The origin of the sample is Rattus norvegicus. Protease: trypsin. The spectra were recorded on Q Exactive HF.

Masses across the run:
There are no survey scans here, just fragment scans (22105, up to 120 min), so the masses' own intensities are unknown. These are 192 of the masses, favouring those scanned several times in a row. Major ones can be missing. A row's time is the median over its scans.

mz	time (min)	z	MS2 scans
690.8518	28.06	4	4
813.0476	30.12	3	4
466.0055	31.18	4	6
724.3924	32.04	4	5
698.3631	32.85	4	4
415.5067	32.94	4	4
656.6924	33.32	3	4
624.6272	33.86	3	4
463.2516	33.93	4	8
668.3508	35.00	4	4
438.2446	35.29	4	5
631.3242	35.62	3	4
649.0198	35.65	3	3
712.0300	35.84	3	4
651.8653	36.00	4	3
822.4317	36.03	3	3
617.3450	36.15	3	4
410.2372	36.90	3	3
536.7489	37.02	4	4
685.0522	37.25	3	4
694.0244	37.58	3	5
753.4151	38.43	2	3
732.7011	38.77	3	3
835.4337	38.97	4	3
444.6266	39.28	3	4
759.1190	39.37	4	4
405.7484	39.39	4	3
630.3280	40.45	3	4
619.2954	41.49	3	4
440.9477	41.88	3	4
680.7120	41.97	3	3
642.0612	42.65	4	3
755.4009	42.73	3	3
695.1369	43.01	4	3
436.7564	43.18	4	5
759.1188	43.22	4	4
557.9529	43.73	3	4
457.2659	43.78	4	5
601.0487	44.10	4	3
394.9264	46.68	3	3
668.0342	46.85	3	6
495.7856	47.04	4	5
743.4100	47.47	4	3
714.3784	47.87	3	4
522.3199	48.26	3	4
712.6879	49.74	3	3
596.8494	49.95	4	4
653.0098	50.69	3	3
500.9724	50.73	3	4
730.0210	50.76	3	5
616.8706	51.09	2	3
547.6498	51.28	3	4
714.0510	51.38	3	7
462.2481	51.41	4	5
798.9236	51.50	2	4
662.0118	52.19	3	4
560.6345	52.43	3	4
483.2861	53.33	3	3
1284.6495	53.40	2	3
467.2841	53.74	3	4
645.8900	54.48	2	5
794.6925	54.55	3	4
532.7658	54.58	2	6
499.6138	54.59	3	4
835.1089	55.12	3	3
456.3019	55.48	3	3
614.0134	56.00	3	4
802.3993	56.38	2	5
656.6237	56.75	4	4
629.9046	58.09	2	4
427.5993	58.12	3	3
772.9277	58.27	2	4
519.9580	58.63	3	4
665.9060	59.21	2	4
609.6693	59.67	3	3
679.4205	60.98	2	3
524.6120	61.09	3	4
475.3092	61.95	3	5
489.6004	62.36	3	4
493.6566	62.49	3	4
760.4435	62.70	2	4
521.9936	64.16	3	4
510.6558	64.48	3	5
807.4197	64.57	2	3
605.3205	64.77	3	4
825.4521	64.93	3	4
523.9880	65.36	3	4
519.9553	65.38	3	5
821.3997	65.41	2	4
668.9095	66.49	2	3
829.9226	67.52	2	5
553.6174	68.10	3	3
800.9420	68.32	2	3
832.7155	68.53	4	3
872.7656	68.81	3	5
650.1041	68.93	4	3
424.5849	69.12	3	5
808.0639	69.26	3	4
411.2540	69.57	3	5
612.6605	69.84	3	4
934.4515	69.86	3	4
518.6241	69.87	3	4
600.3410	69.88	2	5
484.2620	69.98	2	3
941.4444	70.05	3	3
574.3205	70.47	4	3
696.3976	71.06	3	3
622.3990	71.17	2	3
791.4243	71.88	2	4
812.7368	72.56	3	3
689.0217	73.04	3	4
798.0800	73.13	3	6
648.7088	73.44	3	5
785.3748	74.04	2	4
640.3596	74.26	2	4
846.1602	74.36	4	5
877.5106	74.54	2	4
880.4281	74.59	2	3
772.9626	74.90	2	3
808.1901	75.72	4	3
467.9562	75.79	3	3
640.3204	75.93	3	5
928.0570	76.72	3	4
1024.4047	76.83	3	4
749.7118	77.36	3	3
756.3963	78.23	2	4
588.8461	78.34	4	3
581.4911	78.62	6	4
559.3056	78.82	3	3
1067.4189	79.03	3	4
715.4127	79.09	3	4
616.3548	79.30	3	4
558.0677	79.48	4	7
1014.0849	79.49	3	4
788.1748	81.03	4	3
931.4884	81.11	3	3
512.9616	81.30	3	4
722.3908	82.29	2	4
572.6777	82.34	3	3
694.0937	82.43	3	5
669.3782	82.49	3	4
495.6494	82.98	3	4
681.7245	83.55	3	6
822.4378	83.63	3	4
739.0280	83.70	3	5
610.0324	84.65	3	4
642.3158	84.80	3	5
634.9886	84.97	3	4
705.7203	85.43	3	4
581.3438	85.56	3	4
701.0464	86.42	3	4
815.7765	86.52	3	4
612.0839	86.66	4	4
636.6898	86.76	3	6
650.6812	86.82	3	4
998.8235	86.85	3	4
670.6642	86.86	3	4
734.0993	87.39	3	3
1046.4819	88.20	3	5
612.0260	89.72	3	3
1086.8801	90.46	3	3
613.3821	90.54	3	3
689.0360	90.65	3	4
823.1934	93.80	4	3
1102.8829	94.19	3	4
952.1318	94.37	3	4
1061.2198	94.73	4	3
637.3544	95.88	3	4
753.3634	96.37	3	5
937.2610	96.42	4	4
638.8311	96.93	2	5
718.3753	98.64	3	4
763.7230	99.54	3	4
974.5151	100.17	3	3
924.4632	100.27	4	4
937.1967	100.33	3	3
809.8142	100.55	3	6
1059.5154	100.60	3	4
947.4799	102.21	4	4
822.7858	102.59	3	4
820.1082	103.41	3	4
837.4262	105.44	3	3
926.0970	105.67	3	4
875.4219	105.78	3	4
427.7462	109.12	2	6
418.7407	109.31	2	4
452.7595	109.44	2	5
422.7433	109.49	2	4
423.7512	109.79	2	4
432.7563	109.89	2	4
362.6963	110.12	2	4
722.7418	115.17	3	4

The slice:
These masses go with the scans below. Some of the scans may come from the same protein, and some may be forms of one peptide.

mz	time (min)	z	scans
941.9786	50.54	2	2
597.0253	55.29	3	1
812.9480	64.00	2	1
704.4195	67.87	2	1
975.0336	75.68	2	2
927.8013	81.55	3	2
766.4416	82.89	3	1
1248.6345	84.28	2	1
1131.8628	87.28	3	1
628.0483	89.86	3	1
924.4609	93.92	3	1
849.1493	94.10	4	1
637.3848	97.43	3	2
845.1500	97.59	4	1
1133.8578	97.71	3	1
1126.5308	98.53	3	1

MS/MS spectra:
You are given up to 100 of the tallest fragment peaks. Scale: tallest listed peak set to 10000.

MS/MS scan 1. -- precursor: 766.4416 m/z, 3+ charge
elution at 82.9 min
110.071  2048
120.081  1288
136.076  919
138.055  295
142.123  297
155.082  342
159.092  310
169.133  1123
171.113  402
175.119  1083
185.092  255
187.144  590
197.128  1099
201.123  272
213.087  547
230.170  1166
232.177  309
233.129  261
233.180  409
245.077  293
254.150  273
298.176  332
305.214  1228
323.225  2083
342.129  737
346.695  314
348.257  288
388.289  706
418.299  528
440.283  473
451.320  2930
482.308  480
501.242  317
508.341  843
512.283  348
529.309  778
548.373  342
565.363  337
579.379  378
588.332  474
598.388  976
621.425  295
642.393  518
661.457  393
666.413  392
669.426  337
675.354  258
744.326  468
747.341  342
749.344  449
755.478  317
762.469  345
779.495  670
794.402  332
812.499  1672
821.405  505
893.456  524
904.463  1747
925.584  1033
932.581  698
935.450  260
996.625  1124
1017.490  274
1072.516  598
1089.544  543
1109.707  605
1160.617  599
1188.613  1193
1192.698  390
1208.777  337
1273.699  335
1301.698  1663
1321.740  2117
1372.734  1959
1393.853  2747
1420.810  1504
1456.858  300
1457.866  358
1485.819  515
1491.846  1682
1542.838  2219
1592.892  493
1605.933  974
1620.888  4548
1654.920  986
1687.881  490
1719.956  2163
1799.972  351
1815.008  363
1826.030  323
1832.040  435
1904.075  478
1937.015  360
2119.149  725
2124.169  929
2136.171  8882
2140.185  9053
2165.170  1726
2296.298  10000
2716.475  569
First choice: [TMTpro]-C[Carbamidomethyl]ARPDGGAVLALGLLGPVTR
Reliability: very high, 99%
Could also be: none found
Source protein: Intercellular adhesion molecule 5 (Icam5, D4A435)
Peak assignments:
* 175.119 = y1
* 254.150 = internal GPV
* 298.176 = internal PVT
* 305.214 = whole tag
* 346.695 = b3(2+)
* 501.242 = b7-NH3(2+)
* 512.283 = y5-NH3
* 529.309 = y5
* 642.393 = y6
* 675.354 = b3-NH3
* 755.478 = y7
* 812.499 = y8
* 904.463 = b5
* 925.584 = y9
* 996.625 = y10
* 1072.516 = b8-NH3
* 1089.544 = b8
* 1109.707 = y11
* 1160.617 = a9
* 1188.613 = b9
* 1208.777 = y12
* 1273.699 = a10
* 1301.698 = b10
* 1372.734 = b11
* 1393.853 = y15
* 1485.819 = b12
* 1491.846 = y16-NH3
* 1542.838 = b13
* 1605.933 = y17
* 1826.030 = b16

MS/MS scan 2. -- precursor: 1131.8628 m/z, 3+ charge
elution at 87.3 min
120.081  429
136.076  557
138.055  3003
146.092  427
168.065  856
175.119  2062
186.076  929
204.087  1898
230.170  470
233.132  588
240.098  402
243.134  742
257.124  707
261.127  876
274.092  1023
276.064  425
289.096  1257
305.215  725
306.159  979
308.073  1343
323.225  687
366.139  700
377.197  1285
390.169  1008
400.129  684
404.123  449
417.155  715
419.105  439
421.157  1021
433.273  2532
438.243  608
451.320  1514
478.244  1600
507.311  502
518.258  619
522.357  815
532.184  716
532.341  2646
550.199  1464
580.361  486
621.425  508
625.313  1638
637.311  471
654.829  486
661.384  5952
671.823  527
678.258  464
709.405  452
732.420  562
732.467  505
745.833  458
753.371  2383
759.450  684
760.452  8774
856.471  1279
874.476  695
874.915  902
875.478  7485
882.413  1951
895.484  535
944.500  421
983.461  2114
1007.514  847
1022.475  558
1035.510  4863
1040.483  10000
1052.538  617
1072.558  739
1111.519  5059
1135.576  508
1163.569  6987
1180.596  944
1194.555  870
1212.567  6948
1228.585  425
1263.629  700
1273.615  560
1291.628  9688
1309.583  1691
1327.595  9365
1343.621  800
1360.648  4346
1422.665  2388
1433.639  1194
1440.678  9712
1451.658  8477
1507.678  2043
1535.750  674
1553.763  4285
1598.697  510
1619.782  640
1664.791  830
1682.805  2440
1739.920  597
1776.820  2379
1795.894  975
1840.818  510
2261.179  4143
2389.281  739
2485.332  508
First choice: [TMTpro]-QVEVDC[Carbamidomethyl]QQC[Carbamidomethyl]M[Oxidation]LEILDTAGTEQFTAMR
Reliability: very high, 99%
Could also be: none found
Source protein: Ras-related protein Rap-1A (Rap1a, P62836)
Peak assignments:
* 120.081 = Imm-F
* 175.119 = y1
* 233.132 = internal M[Oxidation]L-CO
* 243.134 = internal LE
* 257.124 = internal QQ
* 261.127 = internal M[Oxidation]L
* 276.064 = internal DC[Carbamidomethyl]
* 289.096 = internal C[Carbamidomethyl]Q
* 305.215 = whole tag
* 306.159 = y2
* 308.073 = internal C[Carbamidomethyl]M[Oxidation]
* 377.197 = y3
* 390.169 = internal M[Oxidation]LE
* 404.123 = internal DC[Carbamidomethyl]Q
* 417.155 = internal C[Carbamidomethyl]QQ
* 421.157 = internal C[Carbamidomethyl]M[Oxidation]L
* 433.273 = b1
* 478.244 = y4
* 532.184 = internal DC[Carbamidomethyl]QQ
* 532.341 = b2
* 550.199 = internal C[Carbamidomethyl]M[Oxidation]LE
* 625.313 = y5
* 661.384 = b3
* 753.371 = y6
* 760.452 = b4
* 875.478 = b5
* 882.413 = y7
* 983.461 = y8
* 1007.514 = a6
* 1022.475 = y9-H2O
* 1035.510 = b6
* 1040.483 = y9
* 1111.519 = y10
* 1135.576 = a7
* 1163.569 = b7
* 1194.555 = y11-H2O
* 1212.567 = y11
* 1263.629 = a8
* 1273.615 = b8-H2O
* 1291.628 = b8
* 1309.583 = y12-H2O
* 1327.595 = y12
* 1422.665 = y13-H2O
* 1433.639 = b9-H2O
* 1440.678 = y13
* 1451.658 = b9
* 1535.750 = y14-H2O
* 1553.763 = y14
* 1598.697 = b10
* 1664.791 = y15-H2O
* 1682.805 = y15
* 1776.820 = b12-CH4SO
* 1795.894 = y16
* 1840.818 = b12

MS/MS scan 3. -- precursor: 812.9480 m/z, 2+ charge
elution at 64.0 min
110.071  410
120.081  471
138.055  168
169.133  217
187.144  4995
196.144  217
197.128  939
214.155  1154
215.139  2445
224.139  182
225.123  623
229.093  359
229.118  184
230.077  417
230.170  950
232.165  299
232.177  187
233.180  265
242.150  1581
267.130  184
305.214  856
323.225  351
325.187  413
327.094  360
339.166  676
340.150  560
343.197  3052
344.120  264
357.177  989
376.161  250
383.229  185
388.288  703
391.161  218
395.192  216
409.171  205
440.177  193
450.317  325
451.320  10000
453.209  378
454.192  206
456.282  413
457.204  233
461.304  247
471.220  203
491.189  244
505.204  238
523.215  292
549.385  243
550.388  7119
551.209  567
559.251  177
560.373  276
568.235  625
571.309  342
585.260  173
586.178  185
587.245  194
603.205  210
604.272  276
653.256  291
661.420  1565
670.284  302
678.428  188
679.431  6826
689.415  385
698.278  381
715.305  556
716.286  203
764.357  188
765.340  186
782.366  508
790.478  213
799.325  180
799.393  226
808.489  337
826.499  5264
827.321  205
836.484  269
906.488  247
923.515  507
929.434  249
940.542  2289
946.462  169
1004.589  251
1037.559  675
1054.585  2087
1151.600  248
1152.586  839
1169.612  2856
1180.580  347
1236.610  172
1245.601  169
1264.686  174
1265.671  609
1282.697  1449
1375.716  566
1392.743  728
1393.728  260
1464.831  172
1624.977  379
First choice: TLQLDNNFEVK[TMTpro]
Reliability: very high, 99%
Could also be: none found
Source protein: Pre-mRNA-processing factor 19 (Prpf19, Q9JMJ4)
Peak assignments:
* 120.081 = Imm-F
* 187.144 = a2
* 197.128 = b2-H2O
* 214.155 = internal LQ-CO
* 215.139 = b2
* 229.093 = internal NN
* 229.118 = internal LD
* 230.077 = internal DN
* 242.150 = internal LQ
* 305.214 = whole tag
* 325.187 = b3-H2O
* 343.197 = b3
* 344.120 = internal DNN
* 357.177 = internal QLD
* 376.161 = internal NNF
* 391.161 = internal NFE
* 451.320 = y1
* 456.282 = b4
* 457.204 = internal LDNN
* 471.220 = internal QLDN
* 491.189 = internal DNNF
* 505.204 = internal NNFE
* 550.388 = y2
* 571.309 = b5
* 661.420 = y3-H2O
* 679.431 = y3
* 782.366 = b7-NH3
* 799.393 = b7
* 808.489 = y4-H2O
* 826.499 = y4
* 923.515 = y5-NH3
* 929.434 = b8-NH3
* 940.542 = y5
* 946.462 = b8
* 1037.559 = y6-NH3
* 1054.585 = y6
* 1151.600 = y7-H2O
* 1152.586 = y7-NH3
* 1169.612 = y7
* 1264.686 = y8-H2O
* 1265.671 = y8-NH3
* 1282.697 = y8
* 1392.743 = y9-H2O
* 1393.728 = y9-NH3

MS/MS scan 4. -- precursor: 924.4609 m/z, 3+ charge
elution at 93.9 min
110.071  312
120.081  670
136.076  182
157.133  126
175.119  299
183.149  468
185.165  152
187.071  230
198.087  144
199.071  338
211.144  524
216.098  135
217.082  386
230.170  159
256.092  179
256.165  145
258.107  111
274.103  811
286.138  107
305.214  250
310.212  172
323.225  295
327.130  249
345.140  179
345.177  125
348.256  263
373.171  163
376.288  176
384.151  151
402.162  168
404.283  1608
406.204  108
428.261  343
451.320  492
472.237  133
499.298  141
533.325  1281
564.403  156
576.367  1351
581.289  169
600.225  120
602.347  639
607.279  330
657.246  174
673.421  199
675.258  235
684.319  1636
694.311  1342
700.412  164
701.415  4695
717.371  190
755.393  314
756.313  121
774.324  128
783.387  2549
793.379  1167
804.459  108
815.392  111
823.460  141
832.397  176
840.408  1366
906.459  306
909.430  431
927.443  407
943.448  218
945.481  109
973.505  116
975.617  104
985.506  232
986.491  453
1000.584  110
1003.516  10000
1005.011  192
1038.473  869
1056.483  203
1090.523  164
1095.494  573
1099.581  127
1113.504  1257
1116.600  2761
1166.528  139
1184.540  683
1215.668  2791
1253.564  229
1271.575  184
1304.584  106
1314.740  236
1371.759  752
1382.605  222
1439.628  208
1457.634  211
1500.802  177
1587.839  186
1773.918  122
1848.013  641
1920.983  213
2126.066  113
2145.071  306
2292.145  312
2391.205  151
First choice: [TMTpro]-VEC[Trioxidation]VGSEGASEGVVLPLVSSNSGSR
Reliability: high, 90%
Could also be: none found
Source protein: Intercellular adhesion molecule 5 (Icam5, D4A435)
Peak assignments:
* 175.119 = y1
* 183.149 = internal LP-CO
* 187.071 = internal EG
* 198.087 = internal GAS-H2O
* 199.071 = internal SE-H2O
* 211.144 = internal LP
* 216.098 = internal GAS
* 217.082 = internal SE
* 256.092 = internal GSE-H2O
* 256.165 = internal GVV
* 258.107 = internal EGA
* 274.103 = internal GSE
* 286.138 = internal EGV
* 305.214 = whole tag
* 310.212 = internal VLP
* 345.140 = internal SEGA
* 373.171 = internal VGSE
* 376.288 = a1
* 404.283 = b1
* 406.204 = y4
* 533.325 = b2
* 607.279 = y6
* 684.319 = b3
* 694.311 = y7
* 755.393 = a4
* 783.387 = b4
* 793.379 = y8
* 840.408 = b5
* 906.459 = y9
* 909.430 = b6-H2O
* 927.443 = b6
* 985.506 = y10-H2O
* 986.491 = y10-NH3
* 1003.516 = y10
* 1038.473 = b7-H2O
* 1056.483 = b7
* 1095.494 = b8-H2O
* 1099.581 = y11-NH3
* 1113.504 = b8
* 1116.600 = y11
* 1166.528 = b9-H2O
* 1184.540 = b9
* 1215.668 = y12
* 1253.564 = b10-H2O
* 1271.575 = b10
* 1314.740 = y13
* 1371.759 = y14
* 1382.605 = b11-H2O
* 1439.628 = b12-H2O
* 1457.634 = b12
* 1500.802 = y15
* 1587.839 = y16

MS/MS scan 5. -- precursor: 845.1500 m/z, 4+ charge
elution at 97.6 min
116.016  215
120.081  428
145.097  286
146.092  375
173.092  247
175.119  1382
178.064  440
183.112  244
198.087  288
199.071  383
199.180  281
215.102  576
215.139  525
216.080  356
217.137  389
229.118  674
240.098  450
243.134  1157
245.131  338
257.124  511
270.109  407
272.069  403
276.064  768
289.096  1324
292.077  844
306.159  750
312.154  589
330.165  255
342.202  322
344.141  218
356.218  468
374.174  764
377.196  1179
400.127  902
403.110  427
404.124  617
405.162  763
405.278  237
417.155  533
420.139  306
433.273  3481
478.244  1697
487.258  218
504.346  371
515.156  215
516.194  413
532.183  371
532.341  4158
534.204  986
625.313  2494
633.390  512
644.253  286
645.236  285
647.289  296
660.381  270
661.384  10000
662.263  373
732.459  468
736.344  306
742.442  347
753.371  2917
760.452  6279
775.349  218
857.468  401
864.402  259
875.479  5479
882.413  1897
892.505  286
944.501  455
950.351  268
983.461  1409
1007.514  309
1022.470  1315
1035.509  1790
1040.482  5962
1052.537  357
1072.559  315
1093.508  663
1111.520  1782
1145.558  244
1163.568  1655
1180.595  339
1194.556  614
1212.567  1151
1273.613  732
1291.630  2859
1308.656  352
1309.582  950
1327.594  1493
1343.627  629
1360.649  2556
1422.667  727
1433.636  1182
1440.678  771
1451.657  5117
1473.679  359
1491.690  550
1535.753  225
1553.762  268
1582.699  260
Against scan 2, this peptide measures about 16.00 Da lighter. The peaks in common include scan 2's y7, y8, y9, y10, y11, y12, y13 and y14. Moved by the same mass: that scan's b10 to 1582.699.
First choice: [TMTpro]-QVEVDC[Carbamidomethyl]QQC[Carbamidomethyl]MLEILDTAGTEQFTAMR
Reliability: very high, 99%
Could also be: none found
Source protein: Ras-related protein Rap-1A (Rap1a, P62836)
Peak assignments:
* 120.081 = Imm-F
* 145.097 = internal TA-CO
* 173.092 = internal TA
* 175.119 = y1
* 215.102 = internal VD
* 215.139 = internal LE-CO
* 217.137 = internal ML-CO
* 229.118 = internal VE
* 243.134 = internal LE
* 245.131 = internal ML
* 257.124 = internal QQ
* 276.064 = internal DC[Carbamidomethyl]
* 289.096 = internal C[Carbamidomethyl]Q
* 292.077 = internal C[Carbamidomethyl]M
* 306.159 = y2
* 312.154 = internal LDT-H2O
* 330.165 = internal LDT
* 342.202 = internal ILD
* 356.218 = internal LEI
* 374.174 = internal MLE
* 377.196 = y3
* 404.124 = internal DC[Carbamidomethyl]Q
* 405.162 = internal C[Carbamidomethyl]ML
* 405.278 = a1
* 417.155 = internal C[Carbamidomethyl]QQ
* 420.139 = internal QC[Carbamidomethyl]M
* 433.273 = b1
* 478.244 = y4
* 487.258 = internal MLEI
* 504.346 = a2
* 532.183 = internal DC[Carbamidomethyl]QQ
* 532.341 = b2
* 534.204 = internal C[Carbamidomethyl]MLE
* 625.313 = y5
* 633.390 = a3
* 661.384 = b3
* 732.459 = a4
* 736.344 = y6-NH3
* 742.442 = b4-H2O
* 753.371 = y6
* 760.452 = b4
* 857.468 = b5-H2O
* 864.402 = y7-H2O
* 875.479 = b5
* 882.413 = y7
* 983.461 = y8
* 1007.514 = a6
* 1022.470 = y9-H2O
* 1035.509 = b6
* 1040.482 = y9
* 1093.508 = y10-H2O
* 1111.520 = y10
* 1145.558 = b7-H2O
* 1163.568 = b7
* 1194.556 = y11-H2O
* 1212.567 = y11
* 1273.613 = b8-H2O
* 1291.630 = b8
* 1309.582 = y22(2+)
* 1327.594 = y12
* 1422.667 = y13-H2O
* 1433.636 = b9-H2O
* 1440.678 = y13
* 1451.657 = b9
* 1535.753 = y14-H2O
* 1553.762 = y14
* 1582.699 = b10

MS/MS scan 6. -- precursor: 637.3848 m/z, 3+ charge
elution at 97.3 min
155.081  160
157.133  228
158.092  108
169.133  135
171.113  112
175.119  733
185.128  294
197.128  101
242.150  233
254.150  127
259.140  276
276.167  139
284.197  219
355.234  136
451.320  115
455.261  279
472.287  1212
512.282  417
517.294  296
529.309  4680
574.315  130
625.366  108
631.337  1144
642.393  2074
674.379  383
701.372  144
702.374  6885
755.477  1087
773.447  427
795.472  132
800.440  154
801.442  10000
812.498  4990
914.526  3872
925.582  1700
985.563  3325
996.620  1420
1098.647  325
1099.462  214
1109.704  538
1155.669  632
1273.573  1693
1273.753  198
Against scan 1, the neutral mass is about 387.17 Da lighter. The peaks in common include scan 1's y1, y5, y6, y7, y8, y9, y10 and y11. Moved by the same mass: scan 1's b5 to 517.294 (b2 here), b8 to 702.374 (b5 here), b9 to 801.442 (b6 here), b10 to 914.526 (b7 here), b11 to 985.563 (b8 here).
First choice: [TMTpro]-PDGGAVLALGLLGPVTR
Reliability: very high, 99%
Could also be: none found
Source protein: Intercellular adhesion molecule 5 (Icam5, D4A435)
Peak assignments:
* 155.081 = internal GP
* 157.133 = internal LA-CO
* 158.092 = y1-NH3
* 169.133 = internal PV-CO
* 171.113 = internal AV
* 175.119 = y1
* 185.128 = internal LA
* 197.128 = internal PV
* 242.150 = internal ALG
* 254.150 = internal GPV
* 259.140 = y2-NH3
* 276.167 = y2
* 284.197 = internal AVL
* 355.234 = internal AVLA
* 455.261 = y4-NH3
* 472.287 = y4
* 512.282 = y5-NH3
* 517.294 = b2
* 529.309 = y5
* 574.315 = b3
* 625.366 = y6-NH3
* 631.337 = b4
* 642.393 = y6
* 674.379 = a5
* 702.374 = b5
* 755.477 = y7
* 773.447 = a6
* 795.472 = y8-NH3
* 801.442 = b6
* 812.498 = y8
* 914.526 = b7
* 925.582 = y9
* 985.563 = b8
* 996.620 = y10
* 1098.647 = b9
* 1109.704 = y11
* 1155.669 = b10

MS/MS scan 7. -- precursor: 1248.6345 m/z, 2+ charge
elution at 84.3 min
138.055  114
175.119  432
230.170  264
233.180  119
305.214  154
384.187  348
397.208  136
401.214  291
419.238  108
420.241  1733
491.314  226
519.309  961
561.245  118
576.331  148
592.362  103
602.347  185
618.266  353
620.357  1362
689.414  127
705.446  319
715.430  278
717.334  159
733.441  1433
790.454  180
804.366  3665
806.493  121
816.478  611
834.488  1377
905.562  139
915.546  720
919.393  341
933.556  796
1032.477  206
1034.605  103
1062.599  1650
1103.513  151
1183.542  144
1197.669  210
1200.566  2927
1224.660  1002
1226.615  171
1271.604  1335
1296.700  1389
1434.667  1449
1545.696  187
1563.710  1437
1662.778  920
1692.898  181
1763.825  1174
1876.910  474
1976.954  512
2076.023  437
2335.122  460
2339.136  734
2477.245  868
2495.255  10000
First choice: [TMTpro]-DVTLTVEYAPALDSVGC[Carbamidomethyl]PER
Reliability: very high, 99%
Could also be: none found
Source protein: Intercellular adhesion molecule 5 (Icam5, D4A435)
Peak assignments:
* 175.119 = y1
* 305.214 = whole tag
* 384.187 = y3-NH3
* 397.208 = internal PALD
* 401.214 = y3
* 420.241 = b1
* 491.314 = a2
* 519.309 = b2
* 561.245 = y4
* 592.362 = a3
* 602.347 = b3-H2O
* 618.266 = y5
* 620.357 = b3
* 705.446 = a4
* 715.430 = b4-H2O
* 717.334 = y6
* 733.441 = b4
* 804.366 = y7
* 806.493 = a5
* 816.478 = b5-H2O
* 834.488 = b5
* 905.562 = a6
* 915.546 = b6-H2O
* 919.393 = y8
* 933.556 = b6
* 1032.477 = y9
* 1034.605 = a7
* 1062.599 = b7
* 1103.513 = y10
* 1183.542 = y11-NH3
* 1200.566 = y11
* 1271.604 = y12
* 1296.700 = b9
* 1434.667 = y13
* 1545.696 = y14-H2O
* 1563.710 = y14
* 1662.778 = y15
* 1692.898 = b13
* 1763.825 = y16
* 1876.910 = y17

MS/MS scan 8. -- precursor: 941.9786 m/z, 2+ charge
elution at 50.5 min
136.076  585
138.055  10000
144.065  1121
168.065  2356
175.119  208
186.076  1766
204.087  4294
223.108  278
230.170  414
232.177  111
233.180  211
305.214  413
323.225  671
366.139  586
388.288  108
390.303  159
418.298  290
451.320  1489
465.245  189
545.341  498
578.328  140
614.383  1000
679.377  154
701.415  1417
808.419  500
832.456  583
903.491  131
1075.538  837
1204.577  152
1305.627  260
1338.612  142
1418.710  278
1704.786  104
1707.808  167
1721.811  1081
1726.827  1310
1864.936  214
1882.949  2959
First choice: [TMTpro]-C[Carbamidomethyl]LTEPSSGSDVASIR
Reliability: high, 90%
Could also be: none found
Source protein: Very long-chain specific acyl-CoA dehydrogenase, mitochondrial (Acadvl, P45953)
Peak assignments:
* 175.119 = y1
* 305.214 = whole tag
* 465.245 = b1
* 545.341 = y5
* 578.328 = b2
* 679.377 = b3
* 808.419 = b4
* 1075.538 = y11
* 1204.577 = y12
* 1305.627 = y13
* 1338.612 = b10
* 1418.710 = y14
* 1882.949 = prec

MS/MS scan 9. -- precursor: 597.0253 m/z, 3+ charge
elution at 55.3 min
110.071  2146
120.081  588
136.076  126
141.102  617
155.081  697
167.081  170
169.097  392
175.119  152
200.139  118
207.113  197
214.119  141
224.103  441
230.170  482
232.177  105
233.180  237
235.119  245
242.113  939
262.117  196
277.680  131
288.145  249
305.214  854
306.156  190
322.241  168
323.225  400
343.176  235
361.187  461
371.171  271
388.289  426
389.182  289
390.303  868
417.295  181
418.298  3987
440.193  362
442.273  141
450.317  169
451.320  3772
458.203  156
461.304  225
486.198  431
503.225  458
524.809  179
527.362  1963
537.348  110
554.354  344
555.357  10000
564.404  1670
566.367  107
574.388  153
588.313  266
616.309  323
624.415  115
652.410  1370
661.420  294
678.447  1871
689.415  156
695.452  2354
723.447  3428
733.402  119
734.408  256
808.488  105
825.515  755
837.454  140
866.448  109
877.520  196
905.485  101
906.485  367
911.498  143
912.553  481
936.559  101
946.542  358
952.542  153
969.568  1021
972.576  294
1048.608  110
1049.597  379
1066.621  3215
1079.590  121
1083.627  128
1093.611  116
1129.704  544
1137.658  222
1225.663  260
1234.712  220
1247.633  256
First choice: [TMTpro]-LHPAPGSFNLK[TMTpro]
Reliability: very high, 99%
Could also be: none found
Source protein: Prepronociceptin (Pnoc, Q62923)
Peak assignments:
* 110.071 = Imm-H
* 120.081 = Imm-F
* 141.102 = internal PA-CO
* 155.081 = internal PG
* 169.097 = internal PA
* 224.103 = internal PGS-H2O
* 235.119 = internal HP
* 242.113 = internal PGS
* 262.117 = internal FN
* 305.214 = whole tag
* 306.156 = internal HPA
* 389.182 = internal PGSF
* 390.303 = a1
* 418.298 = b1
* 451.320 = y1
* 503.225 = internal PGSFN
* 524.809 = y7-H2O(2+)
* 527.362 = a2
* 537.348 = b2-H2O
* 555.357 = b2
* 564.404 = y2
* 616.309 = internal PGSFNL
* 624.415 = a3
* 652.410 = b3
* 661.420 = y3-NH3
* 678.447 = y3
* 695.452 = a4
* 723.447 = b4
* 808.488 = y4-NH3
* 825.515 = y4
* 877.520 = b6
* 912.553 = y5
* 946.542 = b7-H2O
* 952.542 = y6-NH3
* 969.568 = y6
* 1048.608 = y7-H2O
* 1049.597 = y7-NH3
* 1066.621 = y7
* 1093.611 = b8-H2O
* 1137.658 = y8
* 1225.663 = b9
* 1234.712 = y9

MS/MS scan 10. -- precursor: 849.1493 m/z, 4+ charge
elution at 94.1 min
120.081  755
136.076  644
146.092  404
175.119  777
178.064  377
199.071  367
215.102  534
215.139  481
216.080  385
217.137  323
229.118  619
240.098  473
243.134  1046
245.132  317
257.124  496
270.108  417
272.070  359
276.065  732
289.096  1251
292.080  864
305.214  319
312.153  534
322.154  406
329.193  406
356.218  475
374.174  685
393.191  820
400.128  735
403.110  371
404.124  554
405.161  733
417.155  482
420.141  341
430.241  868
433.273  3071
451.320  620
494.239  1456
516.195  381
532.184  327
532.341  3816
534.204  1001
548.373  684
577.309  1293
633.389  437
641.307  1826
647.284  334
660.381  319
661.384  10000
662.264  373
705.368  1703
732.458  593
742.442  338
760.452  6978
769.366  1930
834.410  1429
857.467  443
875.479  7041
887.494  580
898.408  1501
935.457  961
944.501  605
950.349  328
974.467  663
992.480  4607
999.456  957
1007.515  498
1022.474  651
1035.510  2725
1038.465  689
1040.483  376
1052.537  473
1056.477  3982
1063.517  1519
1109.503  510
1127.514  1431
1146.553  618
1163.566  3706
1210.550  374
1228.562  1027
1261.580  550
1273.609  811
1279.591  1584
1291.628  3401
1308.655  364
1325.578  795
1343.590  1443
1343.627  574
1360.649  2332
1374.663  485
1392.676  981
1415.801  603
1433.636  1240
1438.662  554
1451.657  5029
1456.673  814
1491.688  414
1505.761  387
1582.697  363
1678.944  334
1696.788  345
Same neutral mass as scan 2, in a different charge state, but 7 min later. A modification may sit on another residue here, which would move the fragments between the two sites. Shared peaks include that scan's b3, b4, b5, b6, b7, b8, b9 and y1.
First choice: [TMTpro]-QVEVDC[Carbamidomethyl]QQC[Carbamidomethyl]MLEILDTAGTEQFTAM[Oxidation]R
Reliability: very high, 99%
Could also be: none found
Source protein: Ras-related protein Rap-1A (Rap1a, P62836)
Peak assignments:
* 120.081 = Imm-F
* 175.119 = y1
* 215.102 = internal VD
* 215.139 = internal LE-CO
* 217.137 = internal ML-CO
* 229.118 = internal VE
* 243.134 = internal LE
* 245.132 = internal ML
* 257.124 = internal QQ
* 276.065 = internal DC[Carbamidomethyl]
* 289.096 = internal C[Carbamidomethyl]Q
* 292.080 = internal C[Carbamidomethyl]M
* 305.214 = whole tag
* 312.153 = y5-H2O(2+)
* 322.154 = y2
* 329.193 = y3-CH4SO
* 356.218 = internal LEI
* 374.174 = internal MLE
* 393.191 = y3
* 404.124 = internal DC[Carbamidomethyl]Q
* 405.161 = internal C[Carbamidomethyl]ML
* 417.155 = internal C[Carbamidomethyl]QQ
* 430.241 = y4-CH4SO
* 433.273 = b1
* 494.239 = y4
* 532.184 = internal DC[Carbamidomethyl]QQ
* 532.341 = b2
* 534.204 = internal C[Carbamidomethyl]MLE
* 577.309 = y5-CH4SO
* 633.389 = a3
* 641.307 = y5
* 661.384 = b3
* 705.368 = y6-CH4SO
* 732.458 = a4
* 742.442 = b4-H2O
* 760.452 = b4
* 769.366 = y6
* 834.410 = y7-CH4SO
* 857.467 = b5-H2O
* 875.479 = b5
* 898.408 = y7
* 935.457 = y8-CH4SO
* 992.480 = y9-CH4SO
* 999.456 = y8
* 1007.515 = a6
* 1035.510 = b6
* 1038.465 = y9-H2O
* 1056.477 = y9
* 1063.517 = y10-CH4SO
* 1109.503 = y10-H2O
* 1127.514 = y10
* 1163.566 = b7
* 1210.550 = y11-H2O
* 1228.562 = y11
* 1273.609 = b8-H2O
* 1279.591 = y12-CH4SO
* 1291.628 = b8
* 1325.578 = y12-H2O
* 1343.590 = y12
* 1392.676 = y13-CH4SO
* 1433.636 = b9-H2O
* 1438.662 = y13-H2O
* 1451.657 = b9
* 1456.673 = y13
* 1505.761 = y14-CH4SO
* 1582.697 = b10

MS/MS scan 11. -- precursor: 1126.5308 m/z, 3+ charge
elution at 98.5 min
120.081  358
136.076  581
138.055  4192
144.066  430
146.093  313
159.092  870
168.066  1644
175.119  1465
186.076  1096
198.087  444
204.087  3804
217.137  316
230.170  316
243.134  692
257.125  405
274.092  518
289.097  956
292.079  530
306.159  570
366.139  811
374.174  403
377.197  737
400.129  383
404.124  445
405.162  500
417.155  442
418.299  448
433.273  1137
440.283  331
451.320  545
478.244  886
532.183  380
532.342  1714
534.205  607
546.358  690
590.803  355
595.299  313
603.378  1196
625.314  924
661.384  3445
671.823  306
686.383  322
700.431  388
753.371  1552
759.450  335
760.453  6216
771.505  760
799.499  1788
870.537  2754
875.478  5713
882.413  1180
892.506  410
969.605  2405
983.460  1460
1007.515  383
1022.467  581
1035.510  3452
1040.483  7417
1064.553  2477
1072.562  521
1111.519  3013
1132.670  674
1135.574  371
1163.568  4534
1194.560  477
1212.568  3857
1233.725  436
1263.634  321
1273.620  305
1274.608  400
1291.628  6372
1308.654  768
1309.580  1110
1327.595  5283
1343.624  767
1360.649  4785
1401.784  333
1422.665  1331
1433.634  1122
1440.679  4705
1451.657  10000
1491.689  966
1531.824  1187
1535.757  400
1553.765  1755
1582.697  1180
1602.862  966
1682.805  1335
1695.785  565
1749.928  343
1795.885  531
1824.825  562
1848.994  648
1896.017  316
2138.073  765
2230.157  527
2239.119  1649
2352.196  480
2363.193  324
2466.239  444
Same neutral mass as scan 5, at another charge. Recurring here: that scan's y8, y9, y10, y11, y12, y13, y14 and y22(2+).
First choice: [TMTpro]-QVEVDC[Carbamidomethyl]QQC[Carbamidomethyl]MLEILDTAGTEQFTAMR
Reliability: very high, 99%
Could also be: none found
Source protein: Ras-related protein Rap-1A (Rap1a, P62836)
Peak assignments:
* 120.081 = Imm-F
* 175.119 = y1
* 243.134 = internal LE
* 257.125 = internal QQ
* 289.097 = internal C[Carbamidomethyl]Q
* 292.079 = internal C[Carbamidomethyl]M
* 306.159 = y2
* 374.174 = internal MLE
* 377.197 = y3
* 404.124 = internal DC[Carbamidomethyl]Q
* 405.162 = internal C[Carbamidomethyl]ML
* 417.155 = internal C[Carbamidomethyl]QQ
* 433.273 = b1
* 478.244 = y4
* 532.183 = internal DC[Carbamidomethyl]QQ
* 532.342 = b2
* 534.205 = internal C[Carbamidomethyl]MLE
* 625.314 = y5
* 661.384 = b3
* 753.371 = y6
* 760.453 = b4
* 875.478 = b5
* 882.413 = y7
* 983.460 = y8
* 1007.515 = a6
* 1022.467 = y9-H2O
* 1035.510 = b6
* 1040.483 = y9
* 1111.519 = y10
* 1135.574 = a7
* 1163.568 = b7
* 1194.560 = y11-H2O
* 1212.568 = y11
* 1263.634 = a8
* 1273.620 = b8-H2O
* 1274.608 = b8-NH3
* 1291.628 = b8
* 1309.580 = y22(2+)
* 1327.595 = y12
* 1422.665 = y13-H2O
* 1433.634 = b9-H2O
* 1440.679 = y13
* 1451.657 = b9
* 1535.757 = y14-H2O
* 1553.765 = y14
* 1582.697 = b10
* 1682.805 = y15
* 1695.785 = b11
* 1795.885 = y16
* 1824.825 = b12

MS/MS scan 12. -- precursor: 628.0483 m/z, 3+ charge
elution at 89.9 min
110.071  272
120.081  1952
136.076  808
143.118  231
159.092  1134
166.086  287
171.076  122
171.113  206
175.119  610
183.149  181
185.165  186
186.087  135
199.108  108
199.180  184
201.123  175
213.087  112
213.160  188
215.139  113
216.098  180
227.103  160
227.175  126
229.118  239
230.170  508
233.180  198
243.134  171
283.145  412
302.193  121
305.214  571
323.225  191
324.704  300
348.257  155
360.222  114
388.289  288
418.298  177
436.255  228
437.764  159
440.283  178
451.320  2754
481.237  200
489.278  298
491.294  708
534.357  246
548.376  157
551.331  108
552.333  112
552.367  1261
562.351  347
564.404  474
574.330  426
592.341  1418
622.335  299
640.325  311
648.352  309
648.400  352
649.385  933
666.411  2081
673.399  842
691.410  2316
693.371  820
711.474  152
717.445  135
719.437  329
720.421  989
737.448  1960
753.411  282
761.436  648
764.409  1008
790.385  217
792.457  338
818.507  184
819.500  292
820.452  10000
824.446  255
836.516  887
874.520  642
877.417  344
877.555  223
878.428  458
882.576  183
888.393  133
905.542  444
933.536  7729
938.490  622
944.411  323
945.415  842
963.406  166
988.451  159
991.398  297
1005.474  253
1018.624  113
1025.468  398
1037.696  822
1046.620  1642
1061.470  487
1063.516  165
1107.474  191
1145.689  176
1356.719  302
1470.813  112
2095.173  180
First choice: [TMTpro]-WTVELIVANTK[TMTpro]
Reliability: very high, 99%
Could also be: none found
Source protein: LAS1-like, ribosome biogenesis factor (Las1l, A0A096MJM8)
Peak assignments:
* 143.118 = internal VA-CO
* 159.092 = Imm-W
* 171.113 = internal VA
* 185.165 = internal IV-CO
* 186.087 = internal AN
* 199.180 = internal LI-CO
* 201.123 = internal TV
* 213.160 = internal IV
* 215.139 = internal EL-CO
* 216.098 = internal NT
* 227.175 = internal LI
* 229.118 = internal VE
* 243.134 = internal EL
* 305.214 = whole tag
* 324.704 = y3-H2O(2+)
* 360.222 = y4-H2O(2+)
* 451.320 = y1
* 491.294 = b1
* 534.357 = y2-H2O
* 552.367 = y2
* 574.330 = b2-H2O
* 592.341 = b2
* 648.400 = y3-H2O
* 649.385 = y3-NH3
* 666.411 = y3
* 673.399 = b3-H2O
* 691.410 = b3
* 719.437 = y4-H2O
* 720.421 = y4-NH3
* 737.448 = y4
* 792.457 = a4
* 818.507 = y5-H2O
* 820.452 = b4
* 836.516 = y5
* 905.542 = a5
* 933.536 = b5
* 1018.624 = a6
* 1046.620 = b6
* 1145.689 = b7
Likely also present: [TMTpro]-MWAAIQSWDINSR (3+), giving y1 175.119, y4 489.278, b2 622.335, b3 693.371, b4 764.409, y6 790.385, y7 877.417, y8 1005.474

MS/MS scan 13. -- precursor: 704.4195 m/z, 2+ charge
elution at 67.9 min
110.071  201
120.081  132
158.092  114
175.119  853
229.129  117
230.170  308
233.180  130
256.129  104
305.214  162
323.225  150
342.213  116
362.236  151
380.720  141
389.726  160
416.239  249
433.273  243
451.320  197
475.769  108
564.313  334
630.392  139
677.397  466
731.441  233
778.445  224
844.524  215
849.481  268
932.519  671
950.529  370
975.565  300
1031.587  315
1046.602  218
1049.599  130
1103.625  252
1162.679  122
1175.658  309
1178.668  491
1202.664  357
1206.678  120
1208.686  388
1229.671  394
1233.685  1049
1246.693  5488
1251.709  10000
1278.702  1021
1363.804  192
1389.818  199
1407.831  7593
First choice: [TMTpro]-GAMLTATVLAR
Reliability: very high, 99%
Could also be: none found
Source protein: Intercellular adhesion molecule 5 (Icam5, D4A435)
Peak assignments:
* 158.092 = y1-NH3
* 175.119 = y1
* 229.129 = y2-NH3
* 305.214 = whole tag
* 342.213 = y3-NH3
* 362.236 = b1
* 433.273 = b2
* 564.313 = b3
* 630.392 = y6
* 677.397 = b4
* 731.441 = y7
* 778.445 = b5
* 844.524 = y8
* 849.481 = b6
* 932.519 = b7-H2O
* 950.529 = b7
* 975.565 = y9
* 1031.587 = b8-H2O
* 1046.602 = y10
* 1049.599 = b8
* 1162.679 = b9
* 1407.831 = prec

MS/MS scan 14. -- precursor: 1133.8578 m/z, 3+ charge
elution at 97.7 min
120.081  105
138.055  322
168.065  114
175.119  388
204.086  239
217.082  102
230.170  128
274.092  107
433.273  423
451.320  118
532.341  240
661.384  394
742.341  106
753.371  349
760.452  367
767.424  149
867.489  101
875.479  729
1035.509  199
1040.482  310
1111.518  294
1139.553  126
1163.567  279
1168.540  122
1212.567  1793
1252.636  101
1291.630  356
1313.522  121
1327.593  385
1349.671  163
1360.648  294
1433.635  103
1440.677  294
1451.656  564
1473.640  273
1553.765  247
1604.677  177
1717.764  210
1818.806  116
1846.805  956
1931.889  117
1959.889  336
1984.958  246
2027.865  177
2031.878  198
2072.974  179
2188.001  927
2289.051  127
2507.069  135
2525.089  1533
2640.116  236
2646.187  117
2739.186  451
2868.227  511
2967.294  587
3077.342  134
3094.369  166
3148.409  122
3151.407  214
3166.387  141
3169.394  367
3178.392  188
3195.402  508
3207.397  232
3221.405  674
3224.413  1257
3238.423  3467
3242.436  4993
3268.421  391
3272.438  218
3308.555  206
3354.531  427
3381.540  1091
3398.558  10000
First choice: unidentified

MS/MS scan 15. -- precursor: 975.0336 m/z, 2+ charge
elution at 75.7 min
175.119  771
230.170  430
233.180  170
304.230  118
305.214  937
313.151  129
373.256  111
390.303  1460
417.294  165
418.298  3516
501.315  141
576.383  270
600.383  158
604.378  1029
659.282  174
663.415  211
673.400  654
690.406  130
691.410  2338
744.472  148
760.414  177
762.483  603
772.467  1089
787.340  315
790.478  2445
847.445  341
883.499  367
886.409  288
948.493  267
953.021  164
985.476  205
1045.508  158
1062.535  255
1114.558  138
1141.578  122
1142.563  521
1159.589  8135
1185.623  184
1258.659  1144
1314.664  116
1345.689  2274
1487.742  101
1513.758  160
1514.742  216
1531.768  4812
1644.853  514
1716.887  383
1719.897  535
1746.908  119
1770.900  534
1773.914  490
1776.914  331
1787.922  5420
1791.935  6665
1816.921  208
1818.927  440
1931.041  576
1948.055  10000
First choice: [TMTpro]-IWSVPNTSC[Carbamidomethyl]VQVVR
Reliability: very high, 99%
Could also be: none found
Source protein: Pre-mRNA-processing factor 19 (Prpf19, Q9JMJ4)
Peak assignments:
* 175.119 = y1
* 305.214 = whole tag
* 313.151 = internal PNT
* 373.256 = y3
* 390.303 = a1
* 418.298 = b1
* 501.315 = y4
* 576.383 = a2
* 600.383 = y5
* 604.378 = b2
* 659.282 = internal PNTSC[Carbamidomethyl]V
* 663.415 = a3
* 673.400 = b3-H2O
* 691.410 = b3
* 760.414 = y6
* 762.483 = a4
* 772.467 = b4-H2O
* 790.478 = b4
* 847.445 = y7
* 948.493 = y8
* 1045.508 = y9-NH3
* 1062.535 = y9
* 1141.578 = y10-H2O
* 1142.563 = y10-NH3
* 1159.589 = y10
* 1258.659 = y11
* 1345.689 = y12
* 1513.758 = y13-H2O
* 1514.742 = y13-NH3
* 1531.768 = y13

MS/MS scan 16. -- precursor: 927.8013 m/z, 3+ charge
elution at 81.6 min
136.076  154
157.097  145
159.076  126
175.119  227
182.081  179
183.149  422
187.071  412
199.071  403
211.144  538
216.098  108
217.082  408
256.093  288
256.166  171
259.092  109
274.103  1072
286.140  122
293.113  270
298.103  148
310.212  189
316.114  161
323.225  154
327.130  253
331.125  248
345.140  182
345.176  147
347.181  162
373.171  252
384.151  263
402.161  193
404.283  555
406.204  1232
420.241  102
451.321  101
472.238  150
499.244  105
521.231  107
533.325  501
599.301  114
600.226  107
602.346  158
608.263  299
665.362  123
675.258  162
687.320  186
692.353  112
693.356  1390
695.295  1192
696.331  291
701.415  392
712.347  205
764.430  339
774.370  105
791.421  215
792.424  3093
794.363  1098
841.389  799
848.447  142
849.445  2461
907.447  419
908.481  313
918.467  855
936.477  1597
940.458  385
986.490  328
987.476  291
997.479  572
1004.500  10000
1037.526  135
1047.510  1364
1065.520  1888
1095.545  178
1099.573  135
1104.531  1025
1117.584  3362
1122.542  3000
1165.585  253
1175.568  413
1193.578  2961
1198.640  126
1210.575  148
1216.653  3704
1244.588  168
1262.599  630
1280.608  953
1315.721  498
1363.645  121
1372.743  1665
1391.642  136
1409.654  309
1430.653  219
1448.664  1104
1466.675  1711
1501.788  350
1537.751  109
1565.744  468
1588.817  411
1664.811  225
Compared with scan 4, this peptide measures about 10.02 Da heavier. Recurring here: that scan's b1, b2, y1 and y4.
First choice: [TMTpro]-VEC[Carbamidomethyl]VGSEGASEGVVLPLVSSN[Deamidated]SGSR
Reliability: very high, 99%
Could also be: none found
Source protein: Intercellular adhesion molecule 5 (Icam5, D4A435)
Peak assignments:
* 157.097 = internal VG
* 159.076 = internal AS
* 175.119 = y1
* 183.149 = internal LP-CO
* 187.071 = internal EG
* 199.071 = internal SE-H2O
* 211.144 = internal LP
* 216.098 = internal GAS
* 217.082 = internal SE
* 256.093 = internal GSE-H2O
* 256.166 = internal GVV
* 274.103 = internal GSE
* 286.140 = internal EGV
* 310.212 = internal VLP
* 331.125 = internal GSEG
* 345.140 = internal SEGA
* 373.171 = internal VGSE
* 404.283 = b1
* 406.204 = y4
* 521.231 = y5
* 533.325 = b2
* 599.301 = internal PLVSSN[Deamidated]
* 608.263 = y6
* 665.362 = a3
* 693.356 = b3
* 695.295 = y7
* 764.430 = a4
* 792.424 = b4
* 794.363 = y8
* 849.445 = b5
* 907.447 = y9
* 908.481 = a6
* 918.467 = b6-H2O
* 936.477 = b6
* 986.490 = y10-H2O
* 987.476 = y10-NH3
* 1004.500 = y10
* 1037.526 = a7
* 1047.510 = b7-H2O
* 1065.520 = b7
* 1099.573 = y11-H2O
* 1104.531 = b8-H2O
* 1117.584 = y11
* 1122.542 = b8
* 1165.585 = a9
* 1175.568 = b9-H2O
* 1193.578 = b9
* 1198.640 = y12-H2O
* 1216.653 = y12
* 1262.599 = b10-H2O
* 1280.608 = b10
* 1315.721 = y13
* 1372.743 = y14
* 1391.642 = b11-H2O
* 1409.654 = b11
* 1448.664 = b12-H2O
* 1466.675 = b12
* 1501.788 = y15
* 1537.751 = a13
* 1565.744 = b13
* 1588.817 = y16
* 1664.811 = b14

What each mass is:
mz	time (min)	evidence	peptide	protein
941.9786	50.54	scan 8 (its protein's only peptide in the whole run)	[TMTpro]-C[Carbamidomethyl]LTEPSSGSDVASIR	Acadvl (rests on one peptide)
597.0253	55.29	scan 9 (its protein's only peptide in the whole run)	[TMTpro]-LHPAPGSFNLK[TMTpro]	Pnoc (rests on one peptide)
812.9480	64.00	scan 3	TLQLDNNFEVK[TMTpro]	Prpf19
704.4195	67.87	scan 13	[TMTpro]-GAMLTATVLAR	Icam5
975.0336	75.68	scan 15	[TMTpro]-IWSVPNTSC[Carbamidomethyl]VQVVR	Prpf19
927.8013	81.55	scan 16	[TMTpro]-VEC[Carbamidomethyl]VGSEGASEGVVLPLVSSN[Deamidated]SGSR	Icam5
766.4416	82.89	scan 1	[TMTpro]-C[Carbamidomethyl]ARPDGGAVLALGLLGPVTR	Icam5
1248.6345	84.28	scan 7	[TMTpro]-DVTLTVEYAPALDSVGC[Carbamidomethyl]PER	Icam5
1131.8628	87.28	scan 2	[TMTpro]-QVEVDC[Carbamidomethyl]QQC[Carbamidomethyl]M[Oxidation]LEILDTAGTEQFTAMR	Rap1a
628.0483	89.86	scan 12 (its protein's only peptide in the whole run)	[TMTpro]-WTVELIVANTK[TMTpro]	Las1l (rests on one peptide)
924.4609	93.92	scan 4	[TMTpro]-VEC[Trioxidation]VGSEGASEGVVLPLVSSNSGSR	Icam5
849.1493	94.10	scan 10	[TMTpro]-QVEVDC[Carbamidomethyl]QQC[Carbamidomethyl]MLEILDTAGTEQFTAM[Oxidation]R	Rap1a
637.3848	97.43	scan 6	[TMTpro]-PDGGAVLALGLLGPVTR	Icam5
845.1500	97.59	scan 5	[TMTpro]-QVEVDC[Carbamidomethyl]QQC[Carbamidomethyl]MLEILDTAGTEQFTAMR	Rap1a
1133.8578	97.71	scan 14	unknown	-
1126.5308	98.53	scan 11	[TMTpro]-QVEVDC[Carbamidomethyl]QQC[Carbamidomethyl]MLEILDTAGTEQFTAMR	Rap1a

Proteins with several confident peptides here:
- Scans 1, 4, 6, 7, 13 and 16: 5 peptides of Intercellular adhesion molecule 5 (Icam5, D4A435). These scans cover residues 178-188, 443-462, 482-501 and 605-629 of its 917 residues.
- Scans 3 and 15: 2 peptides of Pre-mRNA-processing factor 19 (Prpf19, Q9JMJ4). These scans cover residues 290-303 and 429-439 of its 504 residues.